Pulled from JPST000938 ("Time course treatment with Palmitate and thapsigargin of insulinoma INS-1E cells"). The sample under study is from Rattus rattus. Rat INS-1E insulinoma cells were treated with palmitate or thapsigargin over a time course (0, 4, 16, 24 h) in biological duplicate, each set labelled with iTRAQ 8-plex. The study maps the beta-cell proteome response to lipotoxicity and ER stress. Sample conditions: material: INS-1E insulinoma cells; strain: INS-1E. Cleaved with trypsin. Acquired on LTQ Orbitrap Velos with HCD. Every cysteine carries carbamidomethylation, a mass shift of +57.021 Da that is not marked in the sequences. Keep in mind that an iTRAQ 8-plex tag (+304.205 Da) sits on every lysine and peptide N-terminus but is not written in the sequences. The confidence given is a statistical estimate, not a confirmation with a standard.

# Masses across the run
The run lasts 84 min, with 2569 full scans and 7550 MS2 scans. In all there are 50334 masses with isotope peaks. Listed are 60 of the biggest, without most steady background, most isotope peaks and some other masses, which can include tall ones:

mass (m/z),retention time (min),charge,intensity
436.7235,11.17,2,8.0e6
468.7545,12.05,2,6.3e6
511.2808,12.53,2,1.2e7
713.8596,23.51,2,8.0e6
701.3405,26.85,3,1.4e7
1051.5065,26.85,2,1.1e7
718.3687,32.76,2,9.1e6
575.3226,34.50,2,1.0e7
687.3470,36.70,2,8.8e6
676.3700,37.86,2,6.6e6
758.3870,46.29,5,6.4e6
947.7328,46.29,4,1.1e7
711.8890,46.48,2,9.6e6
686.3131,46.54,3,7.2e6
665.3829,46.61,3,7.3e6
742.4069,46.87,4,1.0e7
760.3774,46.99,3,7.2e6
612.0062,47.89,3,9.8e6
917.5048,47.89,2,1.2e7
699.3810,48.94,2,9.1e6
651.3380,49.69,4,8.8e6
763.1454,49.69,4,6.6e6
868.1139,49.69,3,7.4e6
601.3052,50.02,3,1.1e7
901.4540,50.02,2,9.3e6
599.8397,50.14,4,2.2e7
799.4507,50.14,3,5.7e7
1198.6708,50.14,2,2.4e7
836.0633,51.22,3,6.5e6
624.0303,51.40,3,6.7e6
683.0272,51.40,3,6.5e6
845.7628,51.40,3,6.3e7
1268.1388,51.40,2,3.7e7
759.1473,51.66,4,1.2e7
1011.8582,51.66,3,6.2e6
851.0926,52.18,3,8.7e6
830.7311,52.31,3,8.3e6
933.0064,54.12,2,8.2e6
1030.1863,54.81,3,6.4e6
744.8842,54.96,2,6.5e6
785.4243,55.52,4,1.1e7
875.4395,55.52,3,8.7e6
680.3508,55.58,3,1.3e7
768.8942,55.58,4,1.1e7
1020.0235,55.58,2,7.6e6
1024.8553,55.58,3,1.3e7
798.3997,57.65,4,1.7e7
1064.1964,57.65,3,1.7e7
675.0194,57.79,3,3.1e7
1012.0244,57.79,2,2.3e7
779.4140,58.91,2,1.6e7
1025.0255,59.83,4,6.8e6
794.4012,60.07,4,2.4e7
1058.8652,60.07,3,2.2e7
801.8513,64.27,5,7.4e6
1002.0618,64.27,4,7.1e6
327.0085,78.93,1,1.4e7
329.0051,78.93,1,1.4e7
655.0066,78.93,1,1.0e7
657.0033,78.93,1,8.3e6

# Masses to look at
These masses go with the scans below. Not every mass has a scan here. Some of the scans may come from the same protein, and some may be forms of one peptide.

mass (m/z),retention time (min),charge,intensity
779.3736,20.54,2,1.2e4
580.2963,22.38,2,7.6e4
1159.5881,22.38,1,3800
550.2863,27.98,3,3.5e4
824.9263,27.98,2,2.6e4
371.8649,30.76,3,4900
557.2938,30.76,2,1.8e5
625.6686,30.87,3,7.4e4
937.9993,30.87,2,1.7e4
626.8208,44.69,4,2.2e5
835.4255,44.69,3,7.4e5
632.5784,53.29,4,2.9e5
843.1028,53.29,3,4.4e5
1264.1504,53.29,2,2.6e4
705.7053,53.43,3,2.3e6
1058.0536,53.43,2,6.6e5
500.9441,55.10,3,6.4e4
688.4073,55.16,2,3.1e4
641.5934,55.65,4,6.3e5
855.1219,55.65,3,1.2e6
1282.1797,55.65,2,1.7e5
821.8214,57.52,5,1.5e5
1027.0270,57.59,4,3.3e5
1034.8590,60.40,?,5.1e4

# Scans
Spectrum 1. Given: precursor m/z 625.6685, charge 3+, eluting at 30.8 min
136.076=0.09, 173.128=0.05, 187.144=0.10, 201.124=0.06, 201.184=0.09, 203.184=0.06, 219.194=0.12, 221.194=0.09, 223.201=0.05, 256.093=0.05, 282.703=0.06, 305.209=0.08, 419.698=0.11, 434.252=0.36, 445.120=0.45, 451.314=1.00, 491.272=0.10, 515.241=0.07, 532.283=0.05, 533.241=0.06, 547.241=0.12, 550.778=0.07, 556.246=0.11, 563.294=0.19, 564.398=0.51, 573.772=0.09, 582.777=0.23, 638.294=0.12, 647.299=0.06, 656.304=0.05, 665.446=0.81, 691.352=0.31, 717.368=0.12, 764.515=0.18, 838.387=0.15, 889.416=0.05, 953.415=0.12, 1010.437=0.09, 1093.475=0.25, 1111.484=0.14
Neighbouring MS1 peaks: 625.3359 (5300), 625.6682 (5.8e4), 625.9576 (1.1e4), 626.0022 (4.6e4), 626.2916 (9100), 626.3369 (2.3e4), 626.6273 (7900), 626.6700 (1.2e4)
Assignments: {"internal TV-CO": 173.128, "internal TV": 201.124, "y2++": 282.703, "whole tag": 305.209, "b1": 434.252, "y1": 451.314, "b2": 563.294, "y2": 564.398, "y3": 665.446, "b3": 691.352, "y4": 764.515, "b4": 838.387, "b5-CH4SO": 889.416, "b5": 953.415, "b6": 1010.437, "b7-H2O": 1093.475, "b7": 1111.484}
Possible identities: {"EEQM[Oxidation]DGTVTLK": "very strong, 99%"}

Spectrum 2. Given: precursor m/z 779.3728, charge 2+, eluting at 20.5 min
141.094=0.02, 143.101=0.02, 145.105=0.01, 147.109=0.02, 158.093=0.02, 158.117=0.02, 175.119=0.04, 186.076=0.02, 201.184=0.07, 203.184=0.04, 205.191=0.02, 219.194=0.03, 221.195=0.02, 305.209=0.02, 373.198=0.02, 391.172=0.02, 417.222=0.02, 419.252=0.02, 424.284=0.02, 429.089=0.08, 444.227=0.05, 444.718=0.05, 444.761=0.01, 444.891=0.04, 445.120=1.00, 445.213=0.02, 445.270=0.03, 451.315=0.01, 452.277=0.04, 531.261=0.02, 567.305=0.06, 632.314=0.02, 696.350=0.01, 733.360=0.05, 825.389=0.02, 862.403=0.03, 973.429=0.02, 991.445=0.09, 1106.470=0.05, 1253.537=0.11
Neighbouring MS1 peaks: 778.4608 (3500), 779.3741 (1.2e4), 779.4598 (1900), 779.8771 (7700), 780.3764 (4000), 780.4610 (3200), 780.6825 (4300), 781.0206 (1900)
Assignments: {"y1-NH3": 158.093, "y1": 175.119, "whole tag": 305.209, "y4": 417.222, "a1": 424.284, "b1": 452.277, "y5": 531.261, "b2": 567.305, "y6": 632.314, "b3": 696.350, "y7": 733.360, "b4": 825.389, "y8": 862.403, "y9-H2O": 973.429, "y9": 991.445, "y10": 1106.470}
Possible identities: {"FDEETTNGQGR": "very strong, 99%"}

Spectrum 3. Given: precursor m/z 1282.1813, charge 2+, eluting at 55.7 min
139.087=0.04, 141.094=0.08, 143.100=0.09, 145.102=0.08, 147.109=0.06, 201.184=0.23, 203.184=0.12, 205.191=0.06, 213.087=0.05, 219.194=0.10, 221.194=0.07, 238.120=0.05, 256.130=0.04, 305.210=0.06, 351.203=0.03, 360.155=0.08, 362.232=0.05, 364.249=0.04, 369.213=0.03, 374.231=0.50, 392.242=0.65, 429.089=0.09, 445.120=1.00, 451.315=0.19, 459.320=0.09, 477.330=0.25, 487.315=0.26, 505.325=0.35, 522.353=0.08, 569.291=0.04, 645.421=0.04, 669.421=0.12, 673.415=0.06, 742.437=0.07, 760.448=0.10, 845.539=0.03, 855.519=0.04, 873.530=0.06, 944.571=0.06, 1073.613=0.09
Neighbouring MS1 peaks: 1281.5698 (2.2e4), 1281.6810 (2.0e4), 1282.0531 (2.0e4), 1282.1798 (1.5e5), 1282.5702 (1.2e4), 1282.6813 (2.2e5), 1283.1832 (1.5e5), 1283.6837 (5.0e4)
Assignments: {"internal PD": 213.087, "internal PAS-H2O": 238.120, "internal PAS": 256.130, "whole tag": 305.210, "internal PDF": 360.155, "a1": 364.249, "internal LPAS": 369.213, "b1": 392.242, "y1": 451.315, "a2": 477.330, "b2-H2O": 487.315, "b2": 505.325, "y2": 522.353, "internal PASLAE": 569.291, "a4": 645.421, "y3": 669.421, "b4": 673.415, "b5-H2O": 742.437, "b5": 760.448, "a6": 845.539, "b6-H2O": 855.519, "b6": 873.530, "b7": 944.571, "b8": 1073.613}
Possible identities: {"SLPASLAEPDFVM[Oxidation]TDFAK": "very strong, 99%"}

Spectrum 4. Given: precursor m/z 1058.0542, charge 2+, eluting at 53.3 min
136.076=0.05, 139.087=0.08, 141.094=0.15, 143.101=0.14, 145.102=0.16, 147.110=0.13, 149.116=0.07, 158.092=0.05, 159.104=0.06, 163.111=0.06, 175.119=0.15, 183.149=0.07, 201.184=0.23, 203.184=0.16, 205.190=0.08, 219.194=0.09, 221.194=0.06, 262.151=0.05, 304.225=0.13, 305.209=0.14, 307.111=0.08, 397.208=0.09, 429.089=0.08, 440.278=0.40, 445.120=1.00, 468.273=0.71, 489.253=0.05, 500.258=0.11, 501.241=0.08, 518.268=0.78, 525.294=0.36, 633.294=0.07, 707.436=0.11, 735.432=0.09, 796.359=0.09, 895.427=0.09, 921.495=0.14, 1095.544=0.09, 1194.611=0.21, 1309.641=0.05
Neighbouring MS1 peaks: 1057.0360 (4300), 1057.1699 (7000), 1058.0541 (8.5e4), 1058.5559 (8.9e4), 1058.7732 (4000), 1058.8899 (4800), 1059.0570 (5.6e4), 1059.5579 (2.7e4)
Assignments: {"imm Y": 136.076, "y1-NH3": 158.092, "y1": 175.119, "y2": 262.151, "whole tag": 305.209, "internal PIAD": 397.208, "a1": 440.278, "b1": 468.273, "y4-H2O": 500.258, "y4-NH3": 501.241, "y4": 518.268, "b2": 525.294, "y5": 633.294, "a4": 707.436, "b4": 735.432, "y6": 796.359, "y7": 895.427, "b6": 921.495, "y9": 1095.544, "y10": 1194.611, "y11": 1309.641}
Possible identities: {"YGPIADVSIVYDQQSR": "very strong, 99%"}

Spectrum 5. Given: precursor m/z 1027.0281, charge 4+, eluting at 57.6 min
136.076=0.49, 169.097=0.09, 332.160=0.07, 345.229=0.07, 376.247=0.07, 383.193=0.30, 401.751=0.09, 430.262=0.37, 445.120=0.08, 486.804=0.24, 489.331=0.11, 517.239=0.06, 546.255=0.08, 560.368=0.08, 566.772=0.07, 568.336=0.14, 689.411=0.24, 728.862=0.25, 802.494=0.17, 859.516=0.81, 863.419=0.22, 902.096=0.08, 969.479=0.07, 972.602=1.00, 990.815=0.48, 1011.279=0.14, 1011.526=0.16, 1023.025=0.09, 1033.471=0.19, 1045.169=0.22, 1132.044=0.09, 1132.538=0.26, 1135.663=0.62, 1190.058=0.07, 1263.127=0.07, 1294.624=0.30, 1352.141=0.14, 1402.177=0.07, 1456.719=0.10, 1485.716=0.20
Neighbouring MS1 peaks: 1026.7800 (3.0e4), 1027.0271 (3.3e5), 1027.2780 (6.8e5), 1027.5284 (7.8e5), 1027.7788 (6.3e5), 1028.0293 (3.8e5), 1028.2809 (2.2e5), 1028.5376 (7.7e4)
Assignments: {"imm Y": 136.076, "internal PA": 169.097, "internal YPA": 332.160, "b1": 376.247, "internal PAVD": 383.193, "b2": 489.331, "y9++": 517.239, "b3": 560.368, "y10++": 566.772, "b4": 689.411, "y13++": 728.862, "b5": 802.494, "b6": 859.516, "y23+++": 863.419, "b7": 972.602, "y27+++": 990.815, "y9": 1033.471, "y28+++": 1045.169, "y20++": 1132.044, "y10": 1132.538, "b8": 1135.663, "y23++": 1294.624, "y24++": 1352.141, "y13": 1456.719, "y27++": 1485.716}
Possible identities: {"AIAELGIYPAVDPLDSTSRIM[Oxidation]DPNIVGSEHYDVAR": "strong, 90%"}

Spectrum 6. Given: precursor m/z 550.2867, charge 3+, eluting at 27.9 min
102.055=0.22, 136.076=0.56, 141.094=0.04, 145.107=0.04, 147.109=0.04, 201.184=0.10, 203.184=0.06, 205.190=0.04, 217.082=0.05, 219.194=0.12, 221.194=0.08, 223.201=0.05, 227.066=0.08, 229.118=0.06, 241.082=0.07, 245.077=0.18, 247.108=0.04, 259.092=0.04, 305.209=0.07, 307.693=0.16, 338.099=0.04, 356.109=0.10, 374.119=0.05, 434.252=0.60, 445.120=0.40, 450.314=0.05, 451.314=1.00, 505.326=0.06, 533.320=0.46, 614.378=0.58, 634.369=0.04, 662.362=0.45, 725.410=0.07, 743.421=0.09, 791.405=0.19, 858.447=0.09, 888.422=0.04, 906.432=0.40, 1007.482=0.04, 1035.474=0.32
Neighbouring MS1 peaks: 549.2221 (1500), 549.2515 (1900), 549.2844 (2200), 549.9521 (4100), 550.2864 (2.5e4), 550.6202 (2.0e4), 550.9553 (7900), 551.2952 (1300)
Assignments: {"imm E": 102.055, "imm Y": 136.076, "internal ED-CO": 217.082, "internal ED-H2O": 227.066, "internal VE": 229.118, "internal EE-H2O": 241.082, "internal ED": 245.077, "internal EE": 259.092, "whole tag": 305.209, "y2++": 307.693, "internal EED-H2O": 356.109, "internal EED": 374.119, "b1": 434.252, "y1": 451.314, "a2": 505.326, "b2": 533.320, "y2": 614.378, "a3": 634.369, "b3": 662.362, "y3-H2O": 725.410, "y3": 743.421, "b4": 791.405, "y4": 858.447, "b5-H2O": 888.422, "b5": 906.432, "a6": 1007.482, "b6": 1035.474}
Possible identities: {"EVEEDEYK": "very strong, 99%"}

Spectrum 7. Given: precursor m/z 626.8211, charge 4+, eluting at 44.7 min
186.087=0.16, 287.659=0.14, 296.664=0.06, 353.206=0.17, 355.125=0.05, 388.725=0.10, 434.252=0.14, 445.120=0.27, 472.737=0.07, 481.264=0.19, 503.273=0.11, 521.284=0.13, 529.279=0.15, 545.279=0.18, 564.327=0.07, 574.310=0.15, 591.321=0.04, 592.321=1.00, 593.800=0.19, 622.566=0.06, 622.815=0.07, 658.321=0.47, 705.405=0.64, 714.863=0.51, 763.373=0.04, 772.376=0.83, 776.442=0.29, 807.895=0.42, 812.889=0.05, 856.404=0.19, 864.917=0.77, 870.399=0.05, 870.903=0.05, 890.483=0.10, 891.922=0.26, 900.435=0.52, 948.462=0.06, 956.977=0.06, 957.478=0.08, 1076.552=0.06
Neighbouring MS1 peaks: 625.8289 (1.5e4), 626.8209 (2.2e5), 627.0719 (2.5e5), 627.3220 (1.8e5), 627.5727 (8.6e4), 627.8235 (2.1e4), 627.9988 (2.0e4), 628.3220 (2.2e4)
Assignments: {"internal AN": 186.087, "b1": 434.252, "y8++": 472.737, "b2-H2O": 503.273, "b2": 521.284, "y9++": 529.279, "y5": 545.279, "a3": 564.327, "b3-H2O": 574.310, "b3": 592.321, "y10++": 593.800, "parent-NH3++++": 622.566, "parent-NH3++++ M+1": 622.815, "y11++": 658.321, "b4": 705.405, "y12++": 714.863, "y13-H2O++": 763.373, "y13++": 772.376, "b5": 776.442, "y14++": 807.895, "y15-NH3++": 856.404, "y15++": 864.917, "b6": 890.483, "y16-NH3++": 891.922, "y16++": 900.435, "y17-NH3++": 948.462, "y17++": 956.977, "y17++ M+1": 957.478, "b8": 1076.552}
Possible identities: {"ESALANADLEEIRQDQGQGR": "very strong, 99%"}

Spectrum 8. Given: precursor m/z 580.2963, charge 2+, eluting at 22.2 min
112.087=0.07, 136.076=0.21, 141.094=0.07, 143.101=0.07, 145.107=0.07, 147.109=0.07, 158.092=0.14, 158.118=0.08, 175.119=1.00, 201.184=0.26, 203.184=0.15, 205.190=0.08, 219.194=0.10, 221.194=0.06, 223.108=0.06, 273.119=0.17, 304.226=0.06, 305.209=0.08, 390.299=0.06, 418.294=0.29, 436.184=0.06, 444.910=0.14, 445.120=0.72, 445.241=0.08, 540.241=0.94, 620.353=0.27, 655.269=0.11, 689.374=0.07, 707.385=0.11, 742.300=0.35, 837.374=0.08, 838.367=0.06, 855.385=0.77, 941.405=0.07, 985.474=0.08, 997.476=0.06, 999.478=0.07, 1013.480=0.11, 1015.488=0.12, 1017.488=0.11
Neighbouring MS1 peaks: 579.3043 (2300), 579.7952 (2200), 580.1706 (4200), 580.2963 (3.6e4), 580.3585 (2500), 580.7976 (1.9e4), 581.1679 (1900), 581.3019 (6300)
Assignments: {"imm R-NH3": 112.087, "imm Y": 136.076, "y1-NH3": 158.092, "y1": 175.119, "y2-NH3": 273.119, "whole tag": 305.209, "a1": 390.299, "b1": 418.294, "y3-NH3": 436.184, "y4": 540.241, "b3": 620.353, "y5": 655.269, "b4-H2O": 689.374, "b4": 707.385, "y6": 742.300, "b6": 985.474}
Possible identities: {"LSDSYDR": "very strong, 99%"}

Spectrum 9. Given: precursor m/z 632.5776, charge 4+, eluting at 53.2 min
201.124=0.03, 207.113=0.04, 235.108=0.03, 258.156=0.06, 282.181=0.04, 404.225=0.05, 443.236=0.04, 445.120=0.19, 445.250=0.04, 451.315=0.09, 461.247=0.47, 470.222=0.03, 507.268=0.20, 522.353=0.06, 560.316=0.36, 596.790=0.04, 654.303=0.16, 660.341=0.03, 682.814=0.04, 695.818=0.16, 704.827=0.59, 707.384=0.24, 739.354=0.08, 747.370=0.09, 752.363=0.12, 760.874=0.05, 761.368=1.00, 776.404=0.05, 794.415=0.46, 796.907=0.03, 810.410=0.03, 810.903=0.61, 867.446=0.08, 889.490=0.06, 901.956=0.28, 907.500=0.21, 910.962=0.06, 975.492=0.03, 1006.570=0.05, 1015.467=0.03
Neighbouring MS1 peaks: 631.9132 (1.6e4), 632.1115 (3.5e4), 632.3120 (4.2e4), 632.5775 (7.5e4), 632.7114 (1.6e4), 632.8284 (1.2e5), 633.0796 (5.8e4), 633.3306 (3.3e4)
Assignments: {"internal LS": 201.124, "internal SF-CO": 207.113, "internal SF": 235.108, "y2-H2O": 258.156, "y3": 404.225, "y4-H2O": 443.236, "y8-H2O++": 445.250, "y4": 461.247, "b2": 507.268, "y5": 560.316, "b8++": 596.790, "b9++": 654.303, "b10-H2O++": 695.818, "b10++": 704.827, "y6": 707.384, "b11-H2O++": 752.363, "b11++": 761.368, "y14++": 776.404, "y7": 794.415, "b12++": 810.903, "b13++": 867.446, "y8-H2O": 889.490, "b14-H2O++": 901.956, "y8": 907.500, "b14++": 910.962, "b15-H2O++": 975.492, "y9": 1006.570}
Possible identities: {"SDPSRETDDTLVLSFVGQTR": "very strong, 99%"}

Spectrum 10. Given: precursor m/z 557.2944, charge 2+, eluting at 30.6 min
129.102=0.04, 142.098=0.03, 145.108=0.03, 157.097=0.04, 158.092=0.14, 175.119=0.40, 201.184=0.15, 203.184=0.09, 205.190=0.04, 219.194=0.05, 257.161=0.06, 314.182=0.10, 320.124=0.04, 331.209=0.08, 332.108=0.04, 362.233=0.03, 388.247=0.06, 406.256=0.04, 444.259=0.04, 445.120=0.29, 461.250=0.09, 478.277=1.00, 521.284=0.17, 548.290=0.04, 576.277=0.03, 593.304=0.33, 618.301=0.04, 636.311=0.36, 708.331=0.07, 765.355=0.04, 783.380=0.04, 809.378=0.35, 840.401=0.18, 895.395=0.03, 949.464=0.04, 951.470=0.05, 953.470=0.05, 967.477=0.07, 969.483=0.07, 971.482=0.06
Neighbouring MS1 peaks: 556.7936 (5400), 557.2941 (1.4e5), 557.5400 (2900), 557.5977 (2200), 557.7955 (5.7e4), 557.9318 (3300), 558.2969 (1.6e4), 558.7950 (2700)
Assignments: {"internal GV-CO": 129.102, "internal GV": 157.097, "y1-NH3": 158.092, "y1": 175.119, "y2-NH3": 257.161, "y3-NH3": 314.182, "internal DFG": 320.124, "y3": 331.209, "b1": 406.256, "y4-NH3": 461.250, "y4": 478.277, "b2": 521.284, "parent-H2O++": 548.290, "y5-NH3": 576.277, "y5": 593.304, "b3-H2O": 618.301, "b3": 636.311, "y6": 708.331, "b4": 783.380, "b5": 840.401}
Possible identities: {"TDDFGVR": "very strong, 99%"}

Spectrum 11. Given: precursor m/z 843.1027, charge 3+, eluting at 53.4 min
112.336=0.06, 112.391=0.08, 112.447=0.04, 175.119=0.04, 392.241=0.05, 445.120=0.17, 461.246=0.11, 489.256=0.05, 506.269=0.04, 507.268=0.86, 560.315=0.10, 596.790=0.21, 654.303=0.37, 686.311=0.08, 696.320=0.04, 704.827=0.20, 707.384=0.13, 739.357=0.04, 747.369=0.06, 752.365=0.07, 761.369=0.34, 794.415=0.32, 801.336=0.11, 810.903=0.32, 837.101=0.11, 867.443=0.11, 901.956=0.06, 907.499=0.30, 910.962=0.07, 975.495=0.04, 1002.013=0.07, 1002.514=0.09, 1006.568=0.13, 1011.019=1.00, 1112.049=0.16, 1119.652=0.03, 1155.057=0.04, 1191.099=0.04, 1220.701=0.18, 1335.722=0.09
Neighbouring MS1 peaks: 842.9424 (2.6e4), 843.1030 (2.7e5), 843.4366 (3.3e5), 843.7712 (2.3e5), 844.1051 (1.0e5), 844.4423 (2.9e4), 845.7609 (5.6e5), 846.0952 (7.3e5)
The same neutral mass as scan 9, at another charge and at about the same time. The peaks in common include scan 9's b13++, b14++, y4, y5, y6, y7, y8 and y9.
Assignments: {"y1": 175.119, "b1": 392.241, "y4": 461.246, "b2-H2O": 489.256, "b2": 507.268, "y5": 560.315, "b8++": 596.790, "b9++": 654.303, "internal PSRETD": 686.311, "b10-NH3++": 696.320, "b10++": 704.827, "y6": 707.384, "b11-H2O++": 752.365, "b11++": 761.369, "y7": 794.415, "b12++": 810.903, "parent-H2O+++": 837.101, "b13++": 867.443, "b14-H2O++": 901.956, "y8": 907.499, "b14++": 910.962, "b15-H2O++": 975.495, "y18-H2O++": 1002.013, "y18-NH3++": 1002.514, "y9": 1006.568, "y18++": 1011.019, "y10": 1119.652, "y11": 1220.701, "y12": 1335.722}
Possible identities: {"SDPSRETDDTLVLSFVGQTR": "very strong, 99%"}

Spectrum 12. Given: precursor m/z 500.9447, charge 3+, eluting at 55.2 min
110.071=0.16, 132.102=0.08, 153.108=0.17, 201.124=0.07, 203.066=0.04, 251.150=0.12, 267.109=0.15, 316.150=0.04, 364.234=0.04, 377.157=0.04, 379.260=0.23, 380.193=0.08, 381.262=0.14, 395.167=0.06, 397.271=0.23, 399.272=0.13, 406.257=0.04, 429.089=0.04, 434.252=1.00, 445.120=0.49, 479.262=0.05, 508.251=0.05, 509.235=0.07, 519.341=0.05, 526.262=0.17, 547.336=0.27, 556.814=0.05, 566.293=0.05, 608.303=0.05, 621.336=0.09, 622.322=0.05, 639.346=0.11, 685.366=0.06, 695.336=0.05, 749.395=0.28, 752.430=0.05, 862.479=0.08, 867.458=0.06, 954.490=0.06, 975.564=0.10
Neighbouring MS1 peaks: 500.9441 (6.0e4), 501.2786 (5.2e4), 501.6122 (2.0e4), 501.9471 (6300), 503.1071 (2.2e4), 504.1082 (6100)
Assignments: {"imm H": 110.071, "y1": 132.102, "internal LS": 201.124, "internal SD": 203.066, "internal IH": 251.150, "internal HE": 267.109, "internal LSD": 316.150, "internal IIH": 364.234, "internal HEQ-H2O": 377.157, "internal IHE": 380.193, "internal HEQ": 395.167, "a1": 406.257, "b1": 434.252, "internal DIIH": 479.262, "y4-H2O": 508.251, "y4-NH3": 509.235, "a2": 519.341, "y4": 526.262, "b2": 547.336, "b7++": 556.814, "b8++": 621.336, "y5-NH3": 622.322, "y5": 639.346, "b9++": 685.366, "b4": 749.395, "y6": 752.430, "b5": 862.479, "y7": 867.458, "y8": 954.490, "b6": 975.564}
Possible identities: {"ELSDIIHEQL": "weak, 50%", "ELSDIIHEQI": "weak, 50%"}
Mass alone cannot separate the I and L versions.

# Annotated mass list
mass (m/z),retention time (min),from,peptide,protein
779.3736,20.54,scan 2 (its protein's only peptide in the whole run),FDEETTNGQGR,Tmod2 (rests on one peptide)
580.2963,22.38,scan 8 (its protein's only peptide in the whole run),LSDSYDR,Pbld (rests on one peptide)
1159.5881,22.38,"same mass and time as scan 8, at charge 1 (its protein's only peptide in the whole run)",LSDSYDR,Pbld (rests on one peptide)
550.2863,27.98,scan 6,EVEEDEYK,Hsp90b1
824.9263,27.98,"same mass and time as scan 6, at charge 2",EVEEDEYK,Hsp90b1
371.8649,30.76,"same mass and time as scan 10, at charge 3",TDDFGVR,Sardh
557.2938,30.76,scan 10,TDDFGVR,Sardh
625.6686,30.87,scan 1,EEQM[Oxidation]DGTVTLK,Ddb1
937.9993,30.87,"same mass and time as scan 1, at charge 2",EEQM[Oxidation]DGTVTLK,Ddb1
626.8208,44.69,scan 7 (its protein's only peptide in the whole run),ESALANADLEEIRQDQGQGR,Rbm34 (rests on one peptide)
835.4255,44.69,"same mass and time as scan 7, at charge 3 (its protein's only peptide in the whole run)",ESALANADLEEIRQDQGQGR,Rbm34 (rests on one peptide)
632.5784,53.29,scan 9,SDPSRETDDTLVLSFVGQTR,Ddb1
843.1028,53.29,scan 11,SDPSRETDDTLVLSFVGQTR,Ddb1
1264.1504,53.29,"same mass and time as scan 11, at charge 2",SDPSRETDDTLVLSFVGQTR,Ddb1
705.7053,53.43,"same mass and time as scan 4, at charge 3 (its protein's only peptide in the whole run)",YGPIADVSIVYDQQSR,Tra2b (rests on one peptide)
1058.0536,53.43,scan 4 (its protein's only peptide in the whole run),YGPIADVSIVYDQQSR,Tra2b (rests on one peptide)
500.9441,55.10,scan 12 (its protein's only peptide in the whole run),ELSDIIHEQL (I or L uncertain),Dock11 (rests on one peptide)
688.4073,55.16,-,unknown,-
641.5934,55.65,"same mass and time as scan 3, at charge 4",SLPASLAEPDFVM[Oxidation]TDFAK,Uba1
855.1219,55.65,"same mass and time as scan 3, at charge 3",SLPASLAEPDFVM[Oxidation]TDFAK,Uba1
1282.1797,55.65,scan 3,SLPASLAEPDFVM[Oxidation]TDFAK,Uba1
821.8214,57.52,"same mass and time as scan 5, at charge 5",AIAELGIYPAVDPLDSTSRIM[Oxidation]DPNIVGSEHYDVAR,Atp5f1b
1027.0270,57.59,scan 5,AIAELGIYPAVDPLDSTSRIM[Oxidation]DPNIVGSEHYDVAR,Atp5f1b
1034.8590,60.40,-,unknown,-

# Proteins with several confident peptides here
- Scans 1, 9 and 11: 2 peptides of Damage-specific DNA binding protein 1 (Ddb1, A0ABK0LHY0, Rattus norvegicus). These scans cover residues 300-310 and 427-446 of its 1152 residues.